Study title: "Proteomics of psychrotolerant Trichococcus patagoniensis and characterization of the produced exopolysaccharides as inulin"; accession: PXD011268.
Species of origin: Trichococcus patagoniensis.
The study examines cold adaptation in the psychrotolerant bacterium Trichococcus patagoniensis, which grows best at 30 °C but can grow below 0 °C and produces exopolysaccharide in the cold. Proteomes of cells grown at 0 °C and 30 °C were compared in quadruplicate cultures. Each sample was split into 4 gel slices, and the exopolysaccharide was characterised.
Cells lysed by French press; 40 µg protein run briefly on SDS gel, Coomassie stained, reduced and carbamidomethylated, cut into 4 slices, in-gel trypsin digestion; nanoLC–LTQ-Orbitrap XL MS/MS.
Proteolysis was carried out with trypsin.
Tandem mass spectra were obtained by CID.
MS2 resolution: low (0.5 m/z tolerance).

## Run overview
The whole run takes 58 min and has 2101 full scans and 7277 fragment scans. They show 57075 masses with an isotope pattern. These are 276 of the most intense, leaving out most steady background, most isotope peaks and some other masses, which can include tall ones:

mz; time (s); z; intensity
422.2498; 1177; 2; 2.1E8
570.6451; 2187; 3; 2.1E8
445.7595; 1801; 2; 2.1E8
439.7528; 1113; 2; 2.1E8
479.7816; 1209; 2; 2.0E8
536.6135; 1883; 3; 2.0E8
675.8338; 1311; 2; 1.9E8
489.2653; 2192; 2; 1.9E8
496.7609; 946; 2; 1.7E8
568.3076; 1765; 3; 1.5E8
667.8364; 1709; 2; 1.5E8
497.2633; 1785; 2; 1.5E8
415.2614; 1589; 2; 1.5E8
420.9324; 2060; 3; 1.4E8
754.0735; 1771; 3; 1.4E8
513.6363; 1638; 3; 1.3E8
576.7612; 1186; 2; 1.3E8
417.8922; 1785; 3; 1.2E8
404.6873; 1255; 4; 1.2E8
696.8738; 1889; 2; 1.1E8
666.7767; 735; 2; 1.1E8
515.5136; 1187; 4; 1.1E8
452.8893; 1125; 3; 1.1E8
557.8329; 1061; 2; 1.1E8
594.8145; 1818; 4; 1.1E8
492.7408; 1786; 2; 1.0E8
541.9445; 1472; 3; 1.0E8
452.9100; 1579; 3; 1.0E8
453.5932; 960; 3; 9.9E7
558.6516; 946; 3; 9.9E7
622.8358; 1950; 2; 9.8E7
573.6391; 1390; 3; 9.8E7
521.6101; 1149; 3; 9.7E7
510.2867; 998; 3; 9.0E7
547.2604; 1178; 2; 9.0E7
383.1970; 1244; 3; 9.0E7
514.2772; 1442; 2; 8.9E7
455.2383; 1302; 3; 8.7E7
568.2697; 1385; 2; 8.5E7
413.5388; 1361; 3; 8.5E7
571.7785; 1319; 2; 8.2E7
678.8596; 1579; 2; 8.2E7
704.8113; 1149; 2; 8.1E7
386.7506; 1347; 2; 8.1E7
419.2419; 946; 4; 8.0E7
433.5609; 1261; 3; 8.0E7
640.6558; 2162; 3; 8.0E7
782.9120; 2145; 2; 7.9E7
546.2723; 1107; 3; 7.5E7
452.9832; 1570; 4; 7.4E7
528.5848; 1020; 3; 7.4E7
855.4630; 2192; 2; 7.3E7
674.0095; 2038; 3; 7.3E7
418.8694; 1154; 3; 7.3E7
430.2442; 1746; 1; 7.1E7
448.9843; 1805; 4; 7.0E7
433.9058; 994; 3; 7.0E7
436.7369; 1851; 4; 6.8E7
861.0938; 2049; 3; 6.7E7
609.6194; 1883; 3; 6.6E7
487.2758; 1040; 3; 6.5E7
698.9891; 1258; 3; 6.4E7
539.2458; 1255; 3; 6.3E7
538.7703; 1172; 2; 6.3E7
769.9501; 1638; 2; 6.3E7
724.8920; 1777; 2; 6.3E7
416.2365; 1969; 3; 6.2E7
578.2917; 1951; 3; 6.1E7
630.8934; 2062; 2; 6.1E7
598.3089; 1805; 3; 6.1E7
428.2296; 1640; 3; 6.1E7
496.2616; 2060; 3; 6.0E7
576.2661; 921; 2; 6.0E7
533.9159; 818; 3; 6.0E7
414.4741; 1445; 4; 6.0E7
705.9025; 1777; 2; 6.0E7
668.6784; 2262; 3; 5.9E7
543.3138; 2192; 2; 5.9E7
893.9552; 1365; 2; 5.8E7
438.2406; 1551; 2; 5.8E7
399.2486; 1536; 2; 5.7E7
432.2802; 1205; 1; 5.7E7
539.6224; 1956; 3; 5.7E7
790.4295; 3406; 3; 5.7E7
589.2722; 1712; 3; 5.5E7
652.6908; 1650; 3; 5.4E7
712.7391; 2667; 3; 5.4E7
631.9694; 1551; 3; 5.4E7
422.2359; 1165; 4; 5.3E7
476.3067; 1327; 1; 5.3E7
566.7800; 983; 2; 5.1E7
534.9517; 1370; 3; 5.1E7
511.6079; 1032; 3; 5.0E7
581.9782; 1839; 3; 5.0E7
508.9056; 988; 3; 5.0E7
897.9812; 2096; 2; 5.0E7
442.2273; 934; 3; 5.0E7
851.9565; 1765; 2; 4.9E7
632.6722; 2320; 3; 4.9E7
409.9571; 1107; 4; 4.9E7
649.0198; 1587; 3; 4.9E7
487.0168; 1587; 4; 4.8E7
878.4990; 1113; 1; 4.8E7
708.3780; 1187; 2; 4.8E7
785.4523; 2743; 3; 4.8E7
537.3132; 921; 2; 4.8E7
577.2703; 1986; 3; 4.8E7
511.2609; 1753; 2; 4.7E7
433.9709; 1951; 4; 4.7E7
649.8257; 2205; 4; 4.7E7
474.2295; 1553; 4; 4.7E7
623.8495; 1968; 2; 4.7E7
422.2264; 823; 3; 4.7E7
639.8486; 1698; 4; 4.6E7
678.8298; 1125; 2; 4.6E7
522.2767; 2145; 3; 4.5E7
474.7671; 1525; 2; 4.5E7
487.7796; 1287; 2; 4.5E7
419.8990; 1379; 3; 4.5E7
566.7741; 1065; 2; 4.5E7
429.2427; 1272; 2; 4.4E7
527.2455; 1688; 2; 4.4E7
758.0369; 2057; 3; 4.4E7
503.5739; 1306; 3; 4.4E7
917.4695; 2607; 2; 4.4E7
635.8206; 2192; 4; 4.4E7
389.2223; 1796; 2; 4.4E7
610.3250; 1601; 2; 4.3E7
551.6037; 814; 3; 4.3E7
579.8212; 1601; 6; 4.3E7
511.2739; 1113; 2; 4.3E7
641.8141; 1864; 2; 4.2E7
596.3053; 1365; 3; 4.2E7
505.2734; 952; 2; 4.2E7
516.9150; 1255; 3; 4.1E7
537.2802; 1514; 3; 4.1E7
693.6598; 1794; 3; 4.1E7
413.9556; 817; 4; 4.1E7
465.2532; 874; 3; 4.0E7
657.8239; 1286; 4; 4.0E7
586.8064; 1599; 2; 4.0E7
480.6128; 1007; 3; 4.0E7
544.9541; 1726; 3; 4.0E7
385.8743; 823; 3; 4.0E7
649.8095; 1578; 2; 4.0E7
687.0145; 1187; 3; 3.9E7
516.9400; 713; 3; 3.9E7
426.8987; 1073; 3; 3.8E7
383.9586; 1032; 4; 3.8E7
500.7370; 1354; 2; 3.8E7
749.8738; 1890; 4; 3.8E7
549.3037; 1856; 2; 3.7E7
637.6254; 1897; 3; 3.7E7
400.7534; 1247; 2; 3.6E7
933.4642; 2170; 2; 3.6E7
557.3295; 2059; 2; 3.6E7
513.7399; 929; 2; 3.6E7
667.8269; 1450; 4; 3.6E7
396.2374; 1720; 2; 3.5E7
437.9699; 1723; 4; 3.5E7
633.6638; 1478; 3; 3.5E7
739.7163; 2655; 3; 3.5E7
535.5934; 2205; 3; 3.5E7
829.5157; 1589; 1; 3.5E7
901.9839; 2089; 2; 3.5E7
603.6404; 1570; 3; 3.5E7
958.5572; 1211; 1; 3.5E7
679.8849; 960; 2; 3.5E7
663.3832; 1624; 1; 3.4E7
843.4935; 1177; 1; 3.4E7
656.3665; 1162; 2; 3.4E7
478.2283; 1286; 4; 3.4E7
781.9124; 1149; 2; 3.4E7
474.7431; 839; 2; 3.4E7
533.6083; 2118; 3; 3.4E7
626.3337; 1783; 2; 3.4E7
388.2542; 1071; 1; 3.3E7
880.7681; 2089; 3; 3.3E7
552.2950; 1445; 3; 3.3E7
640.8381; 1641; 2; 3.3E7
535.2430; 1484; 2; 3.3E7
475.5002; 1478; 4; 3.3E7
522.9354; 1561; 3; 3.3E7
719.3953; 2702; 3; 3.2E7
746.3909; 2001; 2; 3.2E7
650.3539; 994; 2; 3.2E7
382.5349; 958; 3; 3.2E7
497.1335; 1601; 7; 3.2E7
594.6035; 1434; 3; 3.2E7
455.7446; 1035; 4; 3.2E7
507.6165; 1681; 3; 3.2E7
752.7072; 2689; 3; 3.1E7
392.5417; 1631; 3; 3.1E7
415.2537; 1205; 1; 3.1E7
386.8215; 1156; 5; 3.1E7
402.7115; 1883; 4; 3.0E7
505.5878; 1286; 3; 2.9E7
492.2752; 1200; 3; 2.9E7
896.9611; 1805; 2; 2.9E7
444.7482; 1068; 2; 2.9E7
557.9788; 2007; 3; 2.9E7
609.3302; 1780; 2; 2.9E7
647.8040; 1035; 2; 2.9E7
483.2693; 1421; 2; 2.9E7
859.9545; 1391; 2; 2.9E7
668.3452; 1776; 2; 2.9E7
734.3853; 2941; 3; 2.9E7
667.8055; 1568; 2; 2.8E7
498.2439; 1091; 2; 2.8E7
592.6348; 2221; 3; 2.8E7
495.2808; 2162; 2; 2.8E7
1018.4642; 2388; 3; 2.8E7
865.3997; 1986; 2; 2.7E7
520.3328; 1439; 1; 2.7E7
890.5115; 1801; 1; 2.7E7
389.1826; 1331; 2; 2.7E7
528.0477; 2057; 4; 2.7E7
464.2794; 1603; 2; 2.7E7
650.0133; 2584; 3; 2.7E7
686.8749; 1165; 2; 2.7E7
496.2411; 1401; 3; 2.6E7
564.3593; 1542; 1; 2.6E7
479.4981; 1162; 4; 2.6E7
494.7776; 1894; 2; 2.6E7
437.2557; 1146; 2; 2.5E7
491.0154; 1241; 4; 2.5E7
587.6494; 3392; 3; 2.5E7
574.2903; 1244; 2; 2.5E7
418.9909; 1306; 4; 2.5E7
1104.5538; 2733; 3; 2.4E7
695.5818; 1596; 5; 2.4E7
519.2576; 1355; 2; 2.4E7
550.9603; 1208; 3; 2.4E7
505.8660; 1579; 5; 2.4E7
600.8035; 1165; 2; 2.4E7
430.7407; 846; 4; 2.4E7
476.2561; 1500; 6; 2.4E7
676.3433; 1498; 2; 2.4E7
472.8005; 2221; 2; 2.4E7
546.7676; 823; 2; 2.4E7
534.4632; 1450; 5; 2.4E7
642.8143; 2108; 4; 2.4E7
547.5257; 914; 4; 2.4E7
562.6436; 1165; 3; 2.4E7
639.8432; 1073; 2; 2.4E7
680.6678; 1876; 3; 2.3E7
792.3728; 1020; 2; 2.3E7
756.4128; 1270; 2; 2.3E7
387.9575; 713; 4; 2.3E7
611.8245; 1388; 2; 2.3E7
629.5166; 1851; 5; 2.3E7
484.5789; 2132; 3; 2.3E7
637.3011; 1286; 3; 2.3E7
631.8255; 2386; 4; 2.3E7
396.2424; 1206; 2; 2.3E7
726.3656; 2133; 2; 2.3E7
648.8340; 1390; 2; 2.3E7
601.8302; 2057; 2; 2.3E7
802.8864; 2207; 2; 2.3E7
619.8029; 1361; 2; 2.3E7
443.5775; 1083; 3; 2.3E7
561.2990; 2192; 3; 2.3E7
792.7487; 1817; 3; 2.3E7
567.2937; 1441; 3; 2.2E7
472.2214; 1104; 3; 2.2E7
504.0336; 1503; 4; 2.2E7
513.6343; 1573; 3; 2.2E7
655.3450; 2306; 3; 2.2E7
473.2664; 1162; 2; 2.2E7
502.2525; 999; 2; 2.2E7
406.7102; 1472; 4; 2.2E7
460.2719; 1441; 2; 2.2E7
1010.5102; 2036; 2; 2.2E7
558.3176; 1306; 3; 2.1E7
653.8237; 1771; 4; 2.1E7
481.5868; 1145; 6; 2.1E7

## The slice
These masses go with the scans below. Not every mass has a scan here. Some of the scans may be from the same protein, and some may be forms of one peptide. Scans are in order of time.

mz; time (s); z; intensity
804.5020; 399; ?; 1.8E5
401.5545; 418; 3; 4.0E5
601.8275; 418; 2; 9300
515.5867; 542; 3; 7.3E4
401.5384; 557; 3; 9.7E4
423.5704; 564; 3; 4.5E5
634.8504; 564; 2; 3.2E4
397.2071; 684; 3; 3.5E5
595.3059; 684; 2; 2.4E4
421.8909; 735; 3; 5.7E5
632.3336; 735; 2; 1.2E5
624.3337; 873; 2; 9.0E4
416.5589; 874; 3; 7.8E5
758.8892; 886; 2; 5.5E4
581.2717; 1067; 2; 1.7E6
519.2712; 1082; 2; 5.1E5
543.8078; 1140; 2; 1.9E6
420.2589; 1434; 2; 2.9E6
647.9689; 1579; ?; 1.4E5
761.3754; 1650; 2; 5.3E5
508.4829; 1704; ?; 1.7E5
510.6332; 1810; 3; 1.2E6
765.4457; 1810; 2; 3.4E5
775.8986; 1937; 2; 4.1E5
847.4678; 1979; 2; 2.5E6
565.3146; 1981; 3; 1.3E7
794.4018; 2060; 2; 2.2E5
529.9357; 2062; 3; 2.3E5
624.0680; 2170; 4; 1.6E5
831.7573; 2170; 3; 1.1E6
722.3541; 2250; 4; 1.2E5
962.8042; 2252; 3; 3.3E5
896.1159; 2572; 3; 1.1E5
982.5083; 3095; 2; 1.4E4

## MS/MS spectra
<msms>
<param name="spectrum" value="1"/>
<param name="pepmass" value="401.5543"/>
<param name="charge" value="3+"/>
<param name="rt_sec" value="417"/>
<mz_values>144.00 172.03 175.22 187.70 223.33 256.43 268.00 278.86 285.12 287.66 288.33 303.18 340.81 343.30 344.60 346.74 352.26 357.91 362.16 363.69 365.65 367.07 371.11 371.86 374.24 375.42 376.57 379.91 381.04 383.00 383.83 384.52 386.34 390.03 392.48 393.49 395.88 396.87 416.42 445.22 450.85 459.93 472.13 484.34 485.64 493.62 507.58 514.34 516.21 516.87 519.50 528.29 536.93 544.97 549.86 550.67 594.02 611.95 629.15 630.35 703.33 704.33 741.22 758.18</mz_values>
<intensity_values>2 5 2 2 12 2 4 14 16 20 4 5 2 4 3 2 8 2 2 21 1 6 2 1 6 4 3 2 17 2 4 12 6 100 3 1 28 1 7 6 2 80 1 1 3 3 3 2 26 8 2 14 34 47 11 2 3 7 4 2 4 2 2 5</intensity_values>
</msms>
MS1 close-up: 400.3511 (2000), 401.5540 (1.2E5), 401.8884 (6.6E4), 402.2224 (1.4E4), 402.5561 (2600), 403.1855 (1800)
Likeliest peptide: NGLSKEEAAKR
Match confidence: 99%
Competing matches: none
Peak identities:
303.18,y2+
374.24,y3+
445.22,y4+
223.33,y4++
287.66,y5++
703.33,y6+
352.26,y6++
416.42,y7++
459.93,y8++
516.21,y9++
544.97,y10++
363.69,y10+++
172.03,b2+
285.12,b3+
278.86,y5-H2O++
395.88,parent-H2O+++
704.33,y6+ M+1

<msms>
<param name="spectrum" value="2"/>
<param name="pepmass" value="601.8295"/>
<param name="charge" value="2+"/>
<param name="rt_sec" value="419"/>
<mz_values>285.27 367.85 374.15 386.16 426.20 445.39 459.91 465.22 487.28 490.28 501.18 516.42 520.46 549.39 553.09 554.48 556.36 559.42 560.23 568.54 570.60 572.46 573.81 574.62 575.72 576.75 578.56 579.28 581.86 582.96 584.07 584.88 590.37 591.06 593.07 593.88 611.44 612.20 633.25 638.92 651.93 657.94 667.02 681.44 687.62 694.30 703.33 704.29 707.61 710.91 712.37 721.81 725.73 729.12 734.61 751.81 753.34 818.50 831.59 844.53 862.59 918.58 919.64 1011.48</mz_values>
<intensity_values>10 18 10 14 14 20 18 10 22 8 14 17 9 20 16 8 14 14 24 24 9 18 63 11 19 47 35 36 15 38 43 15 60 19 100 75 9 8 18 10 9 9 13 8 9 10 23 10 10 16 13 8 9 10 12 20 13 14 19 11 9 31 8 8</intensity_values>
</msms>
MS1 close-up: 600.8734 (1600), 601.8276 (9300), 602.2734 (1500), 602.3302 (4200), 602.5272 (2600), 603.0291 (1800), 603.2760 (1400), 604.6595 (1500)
Same neutral mass as scan 1, in a different charge state and at about the same time. The peaks in common include scan 1's b3+, y3+, y4+, y6+, y8++ and y9++.
Likeliest peptide: NGLSKEEAAKR
Match confidence: 99%
Competing matches: none
Peak identities:
374.15,y3+
445.39,y4+
703.33,y6+
831.59,y7+
918.58,y8+
459.91,y8++
516.42,y9++
285.27,b3+
611.44,b6-H2O+
1011.48,b10-NH3+
593.07,parent-H2O++
704.29,y6+ M+1
919.64,y8+ M+1

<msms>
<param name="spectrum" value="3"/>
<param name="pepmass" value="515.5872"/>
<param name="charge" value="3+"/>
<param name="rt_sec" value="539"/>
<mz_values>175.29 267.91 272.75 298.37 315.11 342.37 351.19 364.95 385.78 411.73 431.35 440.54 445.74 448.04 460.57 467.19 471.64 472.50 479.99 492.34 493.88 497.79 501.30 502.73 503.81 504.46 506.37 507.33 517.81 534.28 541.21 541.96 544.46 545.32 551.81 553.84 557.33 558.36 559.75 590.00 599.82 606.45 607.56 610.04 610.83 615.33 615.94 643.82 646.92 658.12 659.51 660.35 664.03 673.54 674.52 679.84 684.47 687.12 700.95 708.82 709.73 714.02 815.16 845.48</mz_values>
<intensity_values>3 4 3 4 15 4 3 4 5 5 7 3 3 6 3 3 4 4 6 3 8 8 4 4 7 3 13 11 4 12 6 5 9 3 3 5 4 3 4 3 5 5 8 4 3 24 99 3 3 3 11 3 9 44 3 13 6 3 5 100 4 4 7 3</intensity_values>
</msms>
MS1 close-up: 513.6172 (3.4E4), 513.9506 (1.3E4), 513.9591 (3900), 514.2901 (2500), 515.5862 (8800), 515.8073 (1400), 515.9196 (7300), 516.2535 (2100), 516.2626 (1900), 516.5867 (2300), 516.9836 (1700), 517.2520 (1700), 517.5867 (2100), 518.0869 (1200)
Likeliest peptide: KADPEC[+57.0215]NADLQKR
Match confidence: 99%
Competing matches: none
Peak identities:
431.35,y3+
544.46,y4+
659.51,y5+
615.94,y10++
673.54,y11++
708.82,y12++
315.11,b3+
541.21,b5+
545.32,y4+ M+1
660.35,y5+ M+1

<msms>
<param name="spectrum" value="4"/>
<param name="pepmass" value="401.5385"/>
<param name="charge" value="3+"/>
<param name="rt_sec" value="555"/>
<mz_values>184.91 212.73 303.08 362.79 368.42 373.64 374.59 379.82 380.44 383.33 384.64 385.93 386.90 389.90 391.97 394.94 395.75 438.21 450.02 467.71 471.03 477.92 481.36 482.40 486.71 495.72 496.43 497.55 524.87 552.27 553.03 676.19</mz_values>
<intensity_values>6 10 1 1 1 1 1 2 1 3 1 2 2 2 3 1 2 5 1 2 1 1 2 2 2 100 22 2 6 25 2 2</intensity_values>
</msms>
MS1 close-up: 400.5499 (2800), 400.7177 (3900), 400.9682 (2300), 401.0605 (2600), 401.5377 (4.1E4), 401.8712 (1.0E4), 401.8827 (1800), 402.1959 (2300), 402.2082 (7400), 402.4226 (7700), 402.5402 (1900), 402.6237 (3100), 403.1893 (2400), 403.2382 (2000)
Likeliest peptide: VLDAKEDEQR
Match confidence: 99%
Competing matches: none
Peak identities:
438.21,y7++
495.72,y8++
552.27,y9++
395.75,parent-H2O+++

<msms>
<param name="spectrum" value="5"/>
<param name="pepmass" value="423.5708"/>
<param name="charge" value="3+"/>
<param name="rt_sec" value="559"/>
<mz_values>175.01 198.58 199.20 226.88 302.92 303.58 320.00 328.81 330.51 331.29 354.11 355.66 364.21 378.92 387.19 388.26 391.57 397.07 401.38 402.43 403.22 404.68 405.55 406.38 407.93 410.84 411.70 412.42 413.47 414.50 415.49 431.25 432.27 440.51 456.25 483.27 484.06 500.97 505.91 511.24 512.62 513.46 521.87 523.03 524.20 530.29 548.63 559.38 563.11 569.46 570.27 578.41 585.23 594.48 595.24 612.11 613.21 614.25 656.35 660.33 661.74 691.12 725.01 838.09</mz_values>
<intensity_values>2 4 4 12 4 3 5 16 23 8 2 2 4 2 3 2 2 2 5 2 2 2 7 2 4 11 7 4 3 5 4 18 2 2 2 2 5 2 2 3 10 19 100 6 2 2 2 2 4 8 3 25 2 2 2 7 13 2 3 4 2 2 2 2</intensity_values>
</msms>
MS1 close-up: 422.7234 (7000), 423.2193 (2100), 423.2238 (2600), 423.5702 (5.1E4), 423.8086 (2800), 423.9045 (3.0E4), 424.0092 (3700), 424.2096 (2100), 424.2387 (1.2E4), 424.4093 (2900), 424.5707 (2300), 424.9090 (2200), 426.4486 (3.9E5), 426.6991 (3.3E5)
Likeliest peptide: LIKEEPQQQR
Match confidence: 99%
Competing matches: none
Peak identities:
175.01,y1+
302.92,y2+
431.25,y3+
656.35,y5+
328.81,y5++
521.87,y8++
578.41,y9++
226.88,b2+
484.06,b4+
613.21,b5+
512.62,y8-H2O++
410.84,b7-H2O++
569.46,y9-H2O++ or y9-NH3++
432.27,y3+ M+1
614.25,b5+ M+1

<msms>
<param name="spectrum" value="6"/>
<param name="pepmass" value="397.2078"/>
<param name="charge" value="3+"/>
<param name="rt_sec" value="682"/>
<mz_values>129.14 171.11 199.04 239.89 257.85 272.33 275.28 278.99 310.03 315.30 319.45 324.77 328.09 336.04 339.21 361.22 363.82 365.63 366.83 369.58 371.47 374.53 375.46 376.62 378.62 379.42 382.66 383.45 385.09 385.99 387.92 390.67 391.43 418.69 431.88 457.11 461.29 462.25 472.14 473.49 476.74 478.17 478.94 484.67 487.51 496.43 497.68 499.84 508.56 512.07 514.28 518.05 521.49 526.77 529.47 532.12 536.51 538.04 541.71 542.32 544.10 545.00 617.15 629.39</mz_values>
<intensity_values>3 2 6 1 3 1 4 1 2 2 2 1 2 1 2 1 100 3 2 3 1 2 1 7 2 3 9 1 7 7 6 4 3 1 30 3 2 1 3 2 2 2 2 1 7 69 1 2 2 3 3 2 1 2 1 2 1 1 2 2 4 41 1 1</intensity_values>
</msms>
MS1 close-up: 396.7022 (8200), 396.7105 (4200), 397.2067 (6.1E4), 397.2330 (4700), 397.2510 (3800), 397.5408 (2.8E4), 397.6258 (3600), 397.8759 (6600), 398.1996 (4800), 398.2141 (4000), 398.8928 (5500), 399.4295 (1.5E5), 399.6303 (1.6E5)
Likeliest peptide: TPEGQQAFRR
Match confidence: 98%
Competing matches: none
Peak identities:
339.21,y5++
431.88,y7++
496.43,y8++
545.00,y9++
363.82,y9+++
199.04,b2+
328.09,b3+
385.09,b4+
171.11,a2+

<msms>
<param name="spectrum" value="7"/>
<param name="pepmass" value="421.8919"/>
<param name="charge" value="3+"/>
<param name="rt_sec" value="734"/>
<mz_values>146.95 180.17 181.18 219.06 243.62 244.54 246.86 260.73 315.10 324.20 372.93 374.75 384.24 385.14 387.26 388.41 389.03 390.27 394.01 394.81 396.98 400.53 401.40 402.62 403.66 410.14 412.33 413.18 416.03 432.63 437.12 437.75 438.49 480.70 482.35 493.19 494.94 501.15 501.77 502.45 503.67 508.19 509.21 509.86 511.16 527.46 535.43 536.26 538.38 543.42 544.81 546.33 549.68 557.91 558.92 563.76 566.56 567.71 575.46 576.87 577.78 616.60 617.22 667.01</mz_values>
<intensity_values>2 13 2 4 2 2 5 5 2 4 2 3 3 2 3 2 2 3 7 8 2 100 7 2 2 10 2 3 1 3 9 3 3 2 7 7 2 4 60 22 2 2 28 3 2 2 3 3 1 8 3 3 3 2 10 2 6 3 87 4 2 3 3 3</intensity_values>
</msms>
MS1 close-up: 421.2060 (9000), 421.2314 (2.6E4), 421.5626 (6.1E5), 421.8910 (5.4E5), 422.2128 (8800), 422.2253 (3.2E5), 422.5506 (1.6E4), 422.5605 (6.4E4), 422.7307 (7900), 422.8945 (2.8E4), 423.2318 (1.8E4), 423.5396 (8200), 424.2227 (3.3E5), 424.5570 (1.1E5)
Likeliest peptide: M[+15.9949]VSANKELVEK
Match confidence: 95%
Competing matches: none
Peak identities:
509.21,y9++
558.92,y10++

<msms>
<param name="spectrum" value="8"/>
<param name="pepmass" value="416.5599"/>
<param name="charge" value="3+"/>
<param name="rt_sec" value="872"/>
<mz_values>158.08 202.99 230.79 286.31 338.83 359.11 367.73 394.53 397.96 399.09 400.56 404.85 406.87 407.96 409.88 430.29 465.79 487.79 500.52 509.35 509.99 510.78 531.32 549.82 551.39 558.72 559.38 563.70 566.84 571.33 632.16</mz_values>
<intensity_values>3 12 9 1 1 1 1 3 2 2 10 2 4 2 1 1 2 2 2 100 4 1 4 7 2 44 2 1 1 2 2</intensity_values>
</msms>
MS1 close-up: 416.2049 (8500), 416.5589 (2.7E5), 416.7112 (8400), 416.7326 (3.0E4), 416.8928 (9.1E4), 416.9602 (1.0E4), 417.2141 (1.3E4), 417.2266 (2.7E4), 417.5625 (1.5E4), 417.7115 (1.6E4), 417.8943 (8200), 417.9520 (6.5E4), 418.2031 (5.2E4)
Likeliest peptide: MVSANKELVEK
Match confidence: 99%
Competing matches: none
Peak identities:
509.35,y9++
558.72,y10++
230.79,b2+
549.82,y10-H2O++
202.99,a2+

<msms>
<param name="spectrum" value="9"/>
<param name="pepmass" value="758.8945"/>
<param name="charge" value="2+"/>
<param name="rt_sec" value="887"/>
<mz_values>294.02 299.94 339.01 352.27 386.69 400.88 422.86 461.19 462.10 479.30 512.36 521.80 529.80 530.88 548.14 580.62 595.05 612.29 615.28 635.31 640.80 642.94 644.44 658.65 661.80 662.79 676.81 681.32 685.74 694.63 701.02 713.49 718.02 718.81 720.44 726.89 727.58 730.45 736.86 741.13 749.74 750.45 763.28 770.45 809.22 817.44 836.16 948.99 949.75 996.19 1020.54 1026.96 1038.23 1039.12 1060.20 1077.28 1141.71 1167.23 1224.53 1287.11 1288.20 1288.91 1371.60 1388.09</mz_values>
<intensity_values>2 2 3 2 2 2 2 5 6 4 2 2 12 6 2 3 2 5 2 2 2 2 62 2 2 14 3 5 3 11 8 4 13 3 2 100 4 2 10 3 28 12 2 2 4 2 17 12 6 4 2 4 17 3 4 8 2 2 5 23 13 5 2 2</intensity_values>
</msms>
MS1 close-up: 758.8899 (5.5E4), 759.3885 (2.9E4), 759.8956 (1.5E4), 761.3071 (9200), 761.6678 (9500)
Likeliest peptide: KTPLQINQDQM[+15.9949]GK
Match confidence: 99%
Competing matches: none
Peak identities:
836.16,y7+
948.99,y8+
1077.28,y9+
644.44,y11++
694.63,y12++
681.32,b6+
1038.23,b9+
461.19,y4-H2O+
1060.20,y9-NH3+
1371.60,y12-NH3+
749.74,parent-H2O++
1039.12,b9+ M+1

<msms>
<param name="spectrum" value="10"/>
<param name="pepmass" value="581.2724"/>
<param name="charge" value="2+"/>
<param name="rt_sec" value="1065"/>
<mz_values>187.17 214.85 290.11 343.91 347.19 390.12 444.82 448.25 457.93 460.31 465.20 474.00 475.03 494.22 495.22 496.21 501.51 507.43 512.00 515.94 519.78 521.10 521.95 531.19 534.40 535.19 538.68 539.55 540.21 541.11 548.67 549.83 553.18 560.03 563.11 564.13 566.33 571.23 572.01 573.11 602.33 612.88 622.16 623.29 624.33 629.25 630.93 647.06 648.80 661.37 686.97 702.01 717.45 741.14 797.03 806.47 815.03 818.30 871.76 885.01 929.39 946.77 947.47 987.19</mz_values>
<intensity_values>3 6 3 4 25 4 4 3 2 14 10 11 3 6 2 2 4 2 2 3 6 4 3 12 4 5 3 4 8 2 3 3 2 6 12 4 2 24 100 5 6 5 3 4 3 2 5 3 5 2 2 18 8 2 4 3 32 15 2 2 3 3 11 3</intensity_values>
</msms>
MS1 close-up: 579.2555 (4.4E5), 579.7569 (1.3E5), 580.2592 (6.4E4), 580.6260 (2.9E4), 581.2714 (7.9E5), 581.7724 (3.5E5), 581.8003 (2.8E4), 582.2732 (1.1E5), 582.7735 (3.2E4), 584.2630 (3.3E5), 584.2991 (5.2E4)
Likeliest peptide: DVETDAALGDR
Match confidence: 99%
Competing matches: none
Peak identities:
290.11,y2+
347.19,y3+
460.31,y4+
531.19,y5+
602.33,y6+
818.30,y8+
947.47,y9+
474.00,y9++
343.91,b3+
560.03,b5+
702.01,b7+
815.03,b8+
987.19,b10+
929.39,y9-H2O+
465.20,y9-H2O++
572.01,parent-H2O++

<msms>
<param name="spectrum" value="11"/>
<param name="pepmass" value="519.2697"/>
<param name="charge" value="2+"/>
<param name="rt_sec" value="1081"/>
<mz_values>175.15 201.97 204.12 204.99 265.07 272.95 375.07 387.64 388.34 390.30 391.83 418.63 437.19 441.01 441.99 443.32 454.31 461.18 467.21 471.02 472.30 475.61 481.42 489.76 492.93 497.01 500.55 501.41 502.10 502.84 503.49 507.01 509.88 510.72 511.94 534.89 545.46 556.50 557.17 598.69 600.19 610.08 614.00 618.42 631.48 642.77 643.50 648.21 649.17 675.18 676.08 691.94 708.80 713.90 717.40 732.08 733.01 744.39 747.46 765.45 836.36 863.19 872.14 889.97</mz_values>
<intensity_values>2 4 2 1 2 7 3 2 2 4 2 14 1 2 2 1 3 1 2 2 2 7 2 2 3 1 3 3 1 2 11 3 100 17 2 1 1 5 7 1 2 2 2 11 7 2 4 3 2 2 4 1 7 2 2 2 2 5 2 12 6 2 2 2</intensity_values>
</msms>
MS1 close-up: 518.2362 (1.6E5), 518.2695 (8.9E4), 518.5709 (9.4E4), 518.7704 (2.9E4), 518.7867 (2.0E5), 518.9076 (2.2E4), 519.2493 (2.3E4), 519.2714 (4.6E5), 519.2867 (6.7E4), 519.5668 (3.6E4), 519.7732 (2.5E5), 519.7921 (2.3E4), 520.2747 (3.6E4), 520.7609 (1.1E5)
Likeliest peptide: SNAFDISKR
Match confidence: 99%
Competing matches: none
Peak identities:
390.30,y3+
503.49,y4+
618.42,y5+
765.45,y6+
836.36,y7+
418.63,y7++
201.97,b2+
272.95,b3+
648.21,b6+
509.88,parent-H2O++

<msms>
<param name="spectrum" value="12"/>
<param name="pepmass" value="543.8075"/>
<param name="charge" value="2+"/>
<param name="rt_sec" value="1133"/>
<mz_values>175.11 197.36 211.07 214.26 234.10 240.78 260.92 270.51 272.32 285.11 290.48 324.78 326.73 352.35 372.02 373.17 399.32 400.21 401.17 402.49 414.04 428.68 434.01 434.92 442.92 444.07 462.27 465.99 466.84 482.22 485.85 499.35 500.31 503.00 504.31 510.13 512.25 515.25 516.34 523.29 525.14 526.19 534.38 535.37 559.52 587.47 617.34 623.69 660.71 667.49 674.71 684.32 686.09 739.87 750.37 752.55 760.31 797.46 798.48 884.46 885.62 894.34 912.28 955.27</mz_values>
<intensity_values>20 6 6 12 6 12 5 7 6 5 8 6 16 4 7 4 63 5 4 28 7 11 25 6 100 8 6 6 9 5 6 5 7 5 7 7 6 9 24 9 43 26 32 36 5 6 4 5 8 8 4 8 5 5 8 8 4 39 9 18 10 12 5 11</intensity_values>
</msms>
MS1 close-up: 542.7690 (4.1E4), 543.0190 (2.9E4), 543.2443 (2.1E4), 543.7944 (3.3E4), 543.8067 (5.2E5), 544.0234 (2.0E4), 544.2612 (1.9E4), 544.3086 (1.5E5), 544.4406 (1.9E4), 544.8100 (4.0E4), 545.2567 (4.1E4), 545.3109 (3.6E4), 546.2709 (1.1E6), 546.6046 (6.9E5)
Likeliest peptide: MASPLANVKR
Match confidence: 99%
Competing matches: none
Peak identities:
516.34,y4+
587.47,y5+
797.46,y7+
399.32,y7++
884.46,y8+
442.92,y8++
500.31,b5+
499.35,y4-NH3+
482.22,b5-H2O+
175.11,y1+ or a2+
534.38,parent-H2O++
798.48,y7+ M+1
885.62,y8+ M+1

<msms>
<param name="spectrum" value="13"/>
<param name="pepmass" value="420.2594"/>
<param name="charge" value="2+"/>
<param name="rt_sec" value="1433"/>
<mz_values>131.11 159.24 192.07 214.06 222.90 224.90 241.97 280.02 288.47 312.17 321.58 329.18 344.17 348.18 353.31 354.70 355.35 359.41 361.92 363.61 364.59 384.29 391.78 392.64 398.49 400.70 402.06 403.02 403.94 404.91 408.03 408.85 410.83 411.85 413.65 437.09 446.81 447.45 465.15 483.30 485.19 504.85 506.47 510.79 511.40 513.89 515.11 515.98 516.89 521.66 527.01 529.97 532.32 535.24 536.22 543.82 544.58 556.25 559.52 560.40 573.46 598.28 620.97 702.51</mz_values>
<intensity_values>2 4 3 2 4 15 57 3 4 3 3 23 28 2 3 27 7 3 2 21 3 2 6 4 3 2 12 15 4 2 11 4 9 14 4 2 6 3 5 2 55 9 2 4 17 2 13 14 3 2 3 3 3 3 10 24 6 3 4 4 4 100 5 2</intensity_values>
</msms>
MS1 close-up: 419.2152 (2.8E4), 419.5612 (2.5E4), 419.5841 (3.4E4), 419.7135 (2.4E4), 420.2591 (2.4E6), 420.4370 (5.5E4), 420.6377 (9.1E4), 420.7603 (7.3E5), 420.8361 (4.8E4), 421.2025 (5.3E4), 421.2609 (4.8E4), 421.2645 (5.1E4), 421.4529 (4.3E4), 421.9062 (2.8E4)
Likeliest peptide: LQIGVPGR
Match confidence: 99%
Competing matches: none
Peak identities:
329.18,y3+
485.19,y5+
598.28,y6+
363.61,y7++
241.97,b2+
511.40,b5+
224.90,b2-NH3+

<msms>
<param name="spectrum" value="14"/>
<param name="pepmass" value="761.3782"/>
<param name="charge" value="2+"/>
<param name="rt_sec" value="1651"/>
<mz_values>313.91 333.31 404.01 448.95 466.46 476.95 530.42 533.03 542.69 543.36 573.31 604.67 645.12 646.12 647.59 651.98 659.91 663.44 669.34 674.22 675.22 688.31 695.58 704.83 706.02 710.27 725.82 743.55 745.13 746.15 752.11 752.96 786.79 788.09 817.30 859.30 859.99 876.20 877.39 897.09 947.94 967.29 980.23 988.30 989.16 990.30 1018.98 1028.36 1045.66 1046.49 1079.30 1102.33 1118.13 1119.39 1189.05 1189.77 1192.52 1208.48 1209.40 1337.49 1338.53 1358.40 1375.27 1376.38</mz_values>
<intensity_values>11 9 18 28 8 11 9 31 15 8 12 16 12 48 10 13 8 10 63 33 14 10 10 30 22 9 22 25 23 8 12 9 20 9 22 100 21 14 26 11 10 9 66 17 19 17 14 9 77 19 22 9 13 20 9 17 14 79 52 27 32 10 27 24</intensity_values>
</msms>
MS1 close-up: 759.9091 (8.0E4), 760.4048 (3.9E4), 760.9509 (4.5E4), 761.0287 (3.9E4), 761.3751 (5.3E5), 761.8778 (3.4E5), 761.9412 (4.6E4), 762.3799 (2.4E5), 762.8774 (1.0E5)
Likeliest peptide: LAEYGENVLEAGEK
Match confidence: 99%
Competing matches: none
Peak identities:
404.01,y4+
533.03,y5+
646.12,y6+
745.13,y7+
859.30,y8+
988.30,y9+
1045.66,y10+
1208.48,y11+
604.67,y11++
1337.49,y12+
669.34,y12++
704.83,y13++
313.91,b3+
476.95,b4+
876.20,b8+
989.16,b9+
1028.36,y10-NH3+
645.12,b6-H2O+
1358.40,b13-NH3+
448.95,a4+
752.11,parent-H2O++
746.15,y7+ M+1
1046.49,y10+ M+1
1209.40,y11+ M+1

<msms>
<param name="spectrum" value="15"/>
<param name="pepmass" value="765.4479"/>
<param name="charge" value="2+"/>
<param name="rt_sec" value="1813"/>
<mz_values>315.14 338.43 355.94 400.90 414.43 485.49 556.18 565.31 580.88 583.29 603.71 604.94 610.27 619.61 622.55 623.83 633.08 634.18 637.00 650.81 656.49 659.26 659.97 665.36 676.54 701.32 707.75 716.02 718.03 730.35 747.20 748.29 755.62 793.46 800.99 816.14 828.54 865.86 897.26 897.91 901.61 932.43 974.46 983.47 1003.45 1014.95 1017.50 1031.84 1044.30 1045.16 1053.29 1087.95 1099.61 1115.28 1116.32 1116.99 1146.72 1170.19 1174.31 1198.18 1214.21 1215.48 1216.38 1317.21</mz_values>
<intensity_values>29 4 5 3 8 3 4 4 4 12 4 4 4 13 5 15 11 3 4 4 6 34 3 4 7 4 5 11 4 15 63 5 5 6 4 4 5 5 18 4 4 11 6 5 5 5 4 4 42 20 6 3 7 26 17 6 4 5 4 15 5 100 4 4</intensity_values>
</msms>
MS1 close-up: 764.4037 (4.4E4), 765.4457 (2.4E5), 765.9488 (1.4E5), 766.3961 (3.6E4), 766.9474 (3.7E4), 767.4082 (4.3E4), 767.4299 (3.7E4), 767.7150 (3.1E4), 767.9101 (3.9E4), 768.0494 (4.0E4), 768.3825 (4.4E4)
Likeliest peptide: VLAMAFKNVAAVPAK
Match confidence: 99%
Competing matches: none
Peak identities:
315.14,y3+
556.18,y6+
897.26,y9+
1044.30,y10+
1115.28,y11+
623.83,y12++
659.26,y13++
716.02,y14++
633.08,b6+
974.46,b9+
1215.48,b12+
634.18,b6+ M+1
1045.16,y10+ M+1
1216.38,b12+ M+1

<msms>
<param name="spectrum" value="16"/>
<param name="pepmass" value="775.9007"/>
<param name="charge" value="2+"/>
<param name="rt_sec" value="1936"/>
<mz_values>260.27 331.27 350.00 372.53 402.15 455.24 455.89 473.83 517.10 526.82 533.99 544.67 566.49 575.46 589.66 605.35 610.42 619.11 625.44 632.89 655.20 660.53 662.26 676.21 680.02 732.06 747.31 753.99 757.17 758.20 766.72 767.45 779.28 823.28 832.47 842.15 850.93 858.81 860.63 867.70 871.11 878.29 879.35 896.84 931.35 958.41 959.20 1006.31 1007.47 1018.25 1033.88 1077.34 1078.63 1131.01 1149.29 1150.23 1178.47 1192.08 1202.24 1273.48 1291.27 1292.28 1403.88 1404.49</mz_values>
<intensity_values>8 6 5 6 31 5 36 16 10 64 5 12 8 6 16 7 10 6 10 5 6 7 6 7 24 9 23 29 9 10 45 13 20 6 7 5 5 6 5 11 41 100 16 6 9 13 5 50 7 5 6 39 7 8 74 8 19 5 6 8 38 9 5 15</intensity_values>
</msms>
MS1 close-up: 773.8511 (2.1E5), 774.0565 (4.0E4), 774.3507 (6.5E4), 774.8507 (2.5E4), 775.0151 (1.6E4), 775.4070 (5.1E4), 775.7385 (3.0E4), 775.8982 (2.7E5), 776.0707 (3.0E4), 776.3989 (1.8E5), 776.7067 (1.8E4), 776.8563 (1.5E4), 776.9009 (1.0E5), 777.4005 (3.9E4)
Likeliest peptide: unknown

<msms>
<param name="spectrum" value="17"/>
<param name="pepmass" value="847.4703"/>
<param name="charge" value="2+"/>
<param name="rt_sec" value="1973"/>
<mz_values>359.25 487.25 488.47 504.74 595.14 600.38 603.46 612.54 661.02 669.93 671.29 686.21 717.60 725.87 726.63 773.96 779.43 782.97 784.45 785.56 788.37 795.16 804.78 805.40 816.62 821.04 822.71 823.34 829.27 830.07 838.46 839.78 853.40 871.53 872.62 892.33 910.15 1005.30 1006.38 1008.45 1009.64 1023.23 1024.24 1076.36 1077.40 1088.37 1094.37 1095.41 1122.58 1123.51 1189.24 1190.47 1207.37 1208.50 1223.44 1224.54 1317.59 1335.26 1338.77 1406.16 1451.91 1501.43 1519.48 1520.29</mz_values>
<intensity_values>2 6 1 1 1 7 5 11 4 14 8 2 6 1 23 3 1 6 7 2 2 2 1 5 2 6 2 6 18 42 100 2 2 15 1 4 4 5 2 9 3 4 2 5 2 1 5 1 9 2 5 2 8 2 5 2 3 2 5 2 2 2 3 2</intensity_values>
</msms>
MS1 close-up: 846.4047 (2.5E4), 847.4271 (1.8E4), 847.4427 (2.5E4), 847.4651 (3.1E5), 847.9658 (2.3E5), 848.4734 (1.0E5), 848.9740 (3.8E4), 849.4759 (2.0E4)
Likeliest peptide: EILDTNHSLAIQALR
Match confidence: 99%
Competing matches: none
Peak identities:
359.25,y3+
487.25,y4+
600.38,y5+
671.29,y6+
784.45,y7+
871.53,y8+
1008.45,y9+
1122.58,y10+
1223.44,y11+
612.54,y11++
1338.77,y12+
669.93,y12++
726.63,y13++
782.97,y14++
823.34,b7+
1094.37,b10+
1207.37,b11+
805.40,b7-H2O+
892.33,b8-H2O+
1005.30,b9-H2O+
1076.36,b10-H2O+
1317.59,b12-H2O+
838.46,parent-H2O++
785.56,y7+ M+1
872.62,y8+ M+1
1009.64,y9+ M+1
1095.41,b10+ M+1
1123.51,y10+ M+1
1208.50,b11+ M+1
1224.54,y11+ M+1

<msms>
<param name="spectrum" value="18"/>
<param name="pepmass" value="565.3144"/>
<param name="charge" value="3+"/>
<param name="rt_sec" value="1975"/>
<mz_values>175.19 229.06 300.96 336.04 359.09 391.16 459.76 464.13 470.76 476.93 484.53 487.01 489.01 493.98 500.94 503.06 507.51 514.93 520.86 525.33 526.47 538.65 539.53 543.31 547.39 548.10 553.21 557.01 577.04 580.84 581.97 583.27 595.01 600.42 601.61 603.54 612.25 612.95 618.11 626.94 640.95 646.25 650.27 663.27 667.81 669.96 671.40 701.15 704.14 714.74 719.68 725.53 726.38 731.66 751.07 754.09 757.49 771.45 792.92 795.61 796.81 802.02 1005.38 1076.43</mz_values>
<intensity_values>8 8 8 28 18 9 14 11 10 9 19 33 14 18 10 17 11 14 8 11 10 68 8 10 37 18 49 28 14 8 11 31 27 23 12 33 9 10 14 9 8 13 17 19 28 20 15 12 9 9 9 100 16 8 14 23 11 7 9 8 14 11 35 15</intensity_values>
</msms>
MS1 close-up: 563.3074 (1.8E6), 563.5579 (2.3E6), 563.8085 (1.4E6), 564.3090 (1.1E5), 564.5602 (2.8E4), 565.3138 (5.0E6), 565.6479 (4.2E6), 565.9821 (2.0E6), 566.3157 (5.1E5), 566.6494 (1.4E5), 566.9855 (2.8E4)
The same neutral mass as scan 17, in a different charge state and at about the same time. Recurring here: that scan's y3+, y4+, y5+, y6+, y11++ and y12++.
Likeliest peptide: EILDTNHSLAIQALR
Match confidence: 99%
Competing matches: none
Peak identities:
175.19,y1+
359.09,y3+
487.01,y4+
600.42,y5+
671.40,y6+
612.25,y11++
669.96,y12++
547.39,b10++
704.14,b13++
583.27,y5-NH3+
538.65,b10-H2O++
601.61,y5+ M+1

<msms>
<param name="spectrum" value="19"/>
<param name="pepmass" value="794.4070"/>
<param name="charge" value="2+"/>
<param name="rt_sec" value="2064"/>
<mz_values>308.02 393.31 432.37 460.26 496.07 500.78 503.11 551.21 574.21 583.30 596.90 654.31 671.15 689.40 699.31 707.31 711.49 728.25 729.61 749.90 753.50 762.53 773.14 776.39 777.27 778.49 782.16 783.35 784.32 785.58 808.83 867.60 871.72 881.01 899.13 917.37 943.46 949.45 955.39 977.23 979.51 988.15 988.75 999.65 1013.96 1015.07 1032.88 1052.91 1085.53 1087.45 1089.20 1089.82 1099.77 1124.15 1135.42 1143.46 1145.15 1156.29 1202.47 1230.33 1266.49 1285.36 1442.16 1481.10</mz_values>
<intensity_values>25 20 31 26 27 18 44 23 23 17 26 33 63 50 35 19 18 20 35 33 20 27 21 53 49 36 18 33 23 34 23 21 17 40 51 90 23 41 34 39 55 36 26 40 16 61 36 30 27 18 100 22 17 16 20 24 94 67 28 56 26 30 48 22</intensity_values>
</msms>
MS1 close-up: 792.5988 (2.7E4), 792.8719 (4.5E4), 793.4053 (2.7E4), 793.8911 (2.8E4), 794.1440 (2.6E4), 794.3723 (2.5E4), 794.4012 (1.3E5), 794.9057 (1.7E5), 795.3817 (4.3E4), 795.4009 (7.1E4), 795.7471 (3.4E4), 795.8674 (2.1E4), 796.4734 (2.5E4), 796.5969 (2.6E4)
Likeliest peptide: NLSAITAEVDAAEQR
Match confidence: 99%
Competing matches: none
Peak identities:
503.11,y4+
574.21,y5+
917.37,y8+
988.15,y9+
1089.20,y10+
1202.47,y11+
671.15,b7+
899.13,b9+
1085.53,b11+
1156.29,b12+
1285.36,b13+
728.25,y14-H2O++
782.16,b8-H2O+
785.58,parent-H2O++

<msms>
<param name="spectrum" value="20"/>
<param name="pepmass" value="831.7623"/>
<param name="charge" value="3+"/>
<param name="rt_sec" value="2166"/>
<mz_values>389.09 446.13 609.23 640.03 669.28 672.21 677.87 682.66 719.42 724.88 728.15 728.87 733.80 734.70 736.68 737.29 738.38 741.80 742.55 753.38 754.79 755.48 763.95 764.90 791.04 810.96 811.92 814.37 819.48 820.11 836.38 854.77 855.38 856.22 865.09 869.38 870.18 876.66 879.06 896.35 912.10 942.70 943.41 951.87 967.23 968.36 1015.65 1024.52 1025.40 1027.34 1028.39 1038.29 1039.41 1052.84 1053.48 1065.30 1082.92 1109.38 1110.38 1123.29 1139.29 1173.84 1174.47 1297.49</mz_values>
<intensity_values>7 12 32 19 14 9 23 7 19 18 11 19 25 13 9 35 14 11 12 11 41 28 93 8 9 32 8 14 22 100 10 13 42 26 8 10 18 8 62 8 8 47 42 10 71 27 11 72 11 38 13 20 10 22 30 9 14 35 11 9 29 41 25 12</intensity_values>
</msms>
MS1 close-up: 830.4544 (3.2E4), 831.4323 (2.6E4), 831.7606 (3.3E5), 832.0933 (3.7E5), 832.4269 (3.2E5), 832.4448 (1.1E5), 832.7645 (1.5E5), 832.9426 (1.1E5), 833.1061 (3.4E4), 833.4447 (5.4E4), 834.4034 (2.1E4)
Likeliest peptide: IANDKSLIGDPTETAMVQYGLEK
Match confidence: 99%
Competing matches: none
Peak identities:
389.09,y3+
446.13,y4+
609.23,y5+
737.29,y6+
836.38,y7+
967.23,y8+
1038.29,y9+
1139.29,y10+
733.80,y13++
820.11,y15++
876.66,y16++
855.38,b8+
1027.34,b10+
677.87,b13++
728.15,b14++
763.95,b15++
879.06,b17++
942.70,b18++
1024.52,b19++
1053.48,b20++
1109.38,b21++
1173.84,b22++
754.79,b15-H2O++
738.38,y6+ M+1
856.22,b8+ M+1
968.36,y8+ M+1
1028.39,b10+ M+1
1039.41,y9+ M+1

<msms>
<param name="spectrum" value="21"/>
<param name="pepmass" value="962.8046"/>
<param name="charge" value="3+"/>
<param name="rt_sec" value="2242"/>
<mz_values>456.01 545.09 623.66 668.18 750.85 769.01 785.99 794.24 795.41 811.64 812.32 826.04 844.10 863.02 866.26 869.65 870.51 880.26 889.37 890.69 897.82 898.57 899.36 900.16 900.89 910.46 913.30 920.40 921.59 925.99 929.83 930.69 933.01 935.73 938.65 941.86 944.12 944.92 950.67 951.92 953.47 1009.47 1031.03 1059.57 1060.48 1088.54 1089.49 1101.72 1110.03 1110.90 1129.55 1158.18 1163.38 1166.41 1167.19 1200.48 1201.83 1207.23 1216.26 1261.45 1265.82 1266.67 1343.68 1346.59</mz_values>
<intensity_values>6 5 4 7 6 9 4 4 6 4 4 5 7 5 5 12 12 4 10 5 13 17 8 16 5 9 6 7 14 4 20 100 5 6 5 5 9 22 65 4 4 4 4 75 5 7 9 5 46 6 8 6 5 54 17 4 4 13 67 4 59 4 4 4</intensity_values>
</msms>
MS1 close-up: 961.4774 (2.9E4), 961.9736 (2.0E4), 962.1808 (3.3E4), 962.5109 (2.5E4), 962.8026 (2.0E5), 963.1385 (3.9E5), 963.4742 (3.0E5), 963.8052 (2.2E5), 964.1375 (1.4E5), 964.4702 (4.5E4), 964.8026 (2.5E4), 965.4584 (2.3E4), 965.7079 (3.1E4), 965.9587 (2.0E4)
Likeliest peptide: AEGVVVLTGM[+15.9949]NTEVGHIANM[+15.9949]LQNAEEK
Match confidence: 90%
Competing matches: none
Peak identities:
1031.03,y18++
1059.57,y19++
1110.03,y20++
1166.41,y21++
1216.26,y22++
1265.82,y23++
1343.68,y25++
897.82,b18++
1207.23,y22-H2O++
889.37,b18-H2O++ or b18-NH3++

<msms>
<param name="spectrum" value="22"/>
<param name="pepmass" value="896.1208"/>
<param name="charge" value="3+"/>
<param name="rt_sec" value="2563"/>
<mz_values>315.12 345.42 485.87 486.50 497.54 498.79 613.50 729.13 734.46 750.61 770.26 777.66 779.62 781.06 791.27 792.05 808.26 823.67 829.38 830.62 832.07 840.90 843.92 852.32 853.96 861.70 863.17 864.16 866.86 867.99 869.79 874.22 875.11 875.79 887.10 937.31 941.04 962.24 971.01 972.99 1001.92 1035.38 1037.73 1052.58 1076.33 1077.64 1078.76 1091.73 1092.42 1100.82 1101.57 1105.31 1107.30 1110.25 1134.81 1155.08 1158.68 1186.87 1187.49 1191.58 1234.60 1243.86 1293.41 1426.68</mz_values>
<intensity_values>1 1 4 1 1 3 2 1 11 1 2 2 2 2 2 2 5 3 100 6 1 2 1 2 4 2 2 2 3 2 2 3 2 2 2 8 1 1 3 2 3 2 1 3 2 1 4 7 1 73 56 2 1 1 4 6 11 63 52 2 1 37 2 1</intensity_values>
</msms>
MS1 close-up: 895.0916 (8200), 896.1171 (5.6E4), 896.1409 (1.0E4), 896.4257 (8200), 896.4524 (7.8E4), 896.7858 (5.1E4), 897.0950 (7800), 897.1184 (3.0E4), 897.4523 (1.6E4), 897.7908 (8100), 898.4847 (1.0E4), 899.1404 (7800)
Likeliest peptide: SLIGDPTETAM[+15.9949]VQYGLEKGFDLSAK
Match confidence: 99%
Competing matches: none
Peak identities:
887.10,y16++
937.31,y17++
1001.92,y18++
1052.58,y19++
1100.82,y20++
734.46,y20+++
1158.68,y21++
1186.87,y22++
1243.86,y23++
829.38,y23+++

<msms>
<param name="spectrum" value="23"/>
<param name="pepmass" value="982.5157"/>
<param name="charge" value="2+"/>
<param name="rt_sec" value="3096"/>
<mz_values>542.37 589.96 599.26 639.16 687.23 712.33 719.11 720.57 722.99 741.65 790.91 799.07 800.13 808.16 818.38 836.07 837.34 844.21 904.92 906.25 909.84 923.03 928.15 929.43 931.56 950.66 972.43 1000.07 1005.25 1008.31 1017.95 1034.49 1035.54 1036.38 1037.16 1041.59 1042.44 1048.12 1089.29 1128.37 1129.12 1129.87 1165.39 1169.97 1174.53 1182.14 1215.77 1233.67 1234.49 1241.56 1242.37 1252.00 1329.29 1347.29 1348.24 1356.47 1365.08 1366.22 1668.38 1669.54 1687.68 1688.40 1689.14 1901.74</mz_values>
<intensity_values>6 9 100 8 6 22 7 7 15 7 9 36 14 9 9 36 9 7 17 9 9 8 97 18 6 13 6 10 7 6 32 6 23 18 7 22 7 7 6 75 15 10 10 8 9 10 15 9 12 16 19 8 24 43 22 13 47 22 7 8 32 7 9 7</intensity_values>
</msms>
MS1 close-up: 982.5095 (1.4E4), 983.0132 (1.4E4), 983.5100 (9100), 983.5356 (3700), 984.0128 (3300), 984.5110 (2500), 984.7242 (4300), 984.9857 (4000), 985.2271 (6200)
Likeliest peptide: YLSDEDLSIESLPELLK
Match confidence: 99%
Competing matches: none
Peak identities:
599.26,y5+
712.33,y6+
799.07,y7+
928.15,y8+
1041.59,y9+
1128.37,y10+
1241.56,y11+
1356.47,y12+
1687.68,y15+
844.21,y15++
722.99,b6+
836.07,b7+
923.03,b8+
1165.39,b10+
589.96,b5-H2O+
818.38,b7-H2O+
1234.49,b11-H2O+
808.16,a7+
1008.31,a9+
800.13,y7+ M+1
1042.44,y9+ M+1

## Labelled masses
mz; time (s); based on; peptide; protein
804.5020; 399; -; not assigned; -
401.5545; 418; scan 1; NGLSKEEAAKR; P-type Ca(2+) transporter (A0A2T5IMW7)
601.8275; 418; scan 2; NGLSKEEAAKR; P-type Ca(2+) transporter (A0A2T5IMW7)
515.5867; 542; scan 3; KADPEC[+57.0215]NADLQKR; histidine kinase (A0A2T5IPI2)
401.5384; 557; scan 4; VLDAKEDEQR; SSU ribosomal protein S1P (A0A2T5ILJ9)
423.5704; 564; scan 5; LIKEEPQQQR; mutS2
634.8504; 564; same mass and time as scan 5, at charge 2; LIKEEPQQQR; mutS2
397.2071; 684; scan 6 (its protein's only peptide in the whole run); TPEGQQAFRR; galT (rests on one peptide)
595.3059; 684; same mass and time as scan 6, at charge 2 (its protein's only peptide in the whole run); TPEGQQAFRR; galT (rests on one peptide)
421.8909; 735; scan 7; M[+15.9949]VSANKELVEK; Peptidoglycan hydrolase CwlO-like protein (A0A2T5IPG4)
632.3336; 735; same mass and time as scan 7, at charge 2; M[+15.9949]VSANKELVEK; Peptidoglycan hydrolase CwlO-like protein (A0A2T5IPG4)
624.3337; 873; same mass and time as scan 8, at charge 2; MVSANKELVEK; Peptidoglycan hydrolase CwlO-like protein (A0A2T5IPG4)
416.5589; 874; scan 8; MVSANKELVEK; Peptidoglycan hydrolase CwlO-like protein (A0A2T5IPG4)
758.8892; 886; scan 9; KTPLQINQDQM[+15.9949]GK; P-type Ca(2+) transporter (A0A2T5IMW7)
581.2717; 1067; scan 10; DVETDAALGDR; P-type Ca(2+) transporter (A0A2T5IMW7)
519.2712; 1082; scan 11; SNAFDISKR; mutS2
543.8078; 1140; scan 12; MASPLANVKR; P-type Ca(2+) transporter (A0A2T5IMW7)
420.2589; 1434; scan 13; LQIGVPGR; mutS2
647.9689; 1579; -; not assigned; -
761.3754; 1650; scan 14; LAEYGENVLEAGEK; P-type Ca(2+) transporter (A0A2T5IMW7)
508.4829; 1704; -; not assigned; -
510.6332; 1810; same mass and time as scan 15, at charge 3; VLAMAFKNVAAVPAK; P-type Ca(2+) transporter (A0A2T5IMW7)
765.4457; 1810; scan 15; VLAMAFKNVAAVPAK; P-type Ca(2+) transporter (A0A2T5IMW7)
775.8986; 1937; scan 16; not assigned; -
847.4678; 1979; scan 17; EILDTNHSLAIQALR; P-type Ca(2+) transporter (A0A2T5IMW7)
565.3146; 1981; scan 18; EILDTNHSLAIQALR; P-type Ca(2+) transporter (A0A2T5IMW7)
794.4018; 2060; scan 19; NLSAITAEVDAAEQR; Peptidoglycan hydrolase CwlO-like protein (A0A2T5IPG4)
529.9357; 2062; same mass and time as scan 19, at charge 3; NLSAITAEVDAAEQR; Peptidoglycan hydrolase CwlO-like protein (A0A2T5IPG4)
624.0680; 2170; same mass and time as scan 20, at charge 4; IANDKSLIGDPTETAMVQYGLEK; P-type Ca(2+) transporter (A0A2T5IMW7)
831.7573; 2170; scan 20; IANDKSLIGDPTETAMVQYGLEK; P-type Ca(2+) transporter (A0A2T5IMW7)
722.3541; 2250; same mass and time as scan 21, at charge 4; AEGVVVLTGM[+15.9949]NTEVGHIANM[+15.9949]LQNAEEK; P-type Ca(2+) transporter (A0A2T5IMW7)
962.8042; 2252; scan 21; AEGVVVLTGM[+15.9949]NTEVGHIANM[+15.9949]LQNAEEK; P-type Ca(2+) transporter (A0A2T5IMW7)
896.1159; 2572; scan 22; SLIGDPTETAM[+15.9949]VQYGLEKGFDLSAK; P-type Ca(2+) transporter (A0A2T5IMW7)
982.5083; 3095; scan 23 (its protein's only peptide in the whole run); YLSDEDLSIESLPELLK; TerB-like protein (A0A2T5IDS1) (rests on one peptide)

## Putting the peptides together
- Scans 1, 2, 9, 10, 12, 14, 15, 17, 18, 20, 21 and 22: 10 peptides of P-type Ca(2+) transporter (C8U37_10563, A0A2T5IMW7). These scans cover residues 27-51, 118-127, 185-195, 210-249, 379-408 and 471-500 of its 890 residues.
- Scans 5, 11 and 13: 3 peptides of Endonuclease MutS2 (mutS2, A0A2T5IKL5). These scans cover residues 480-496 and 686-695 of its 791 residues.
- Scans 7, 8 and 19: 2 peptides of Peptidoglycan hydrolase CwlO-like protein (C8U37_10364, A0A2T5IPG4). These scans cover residues 54-68 and 143-153 of its 440 residues.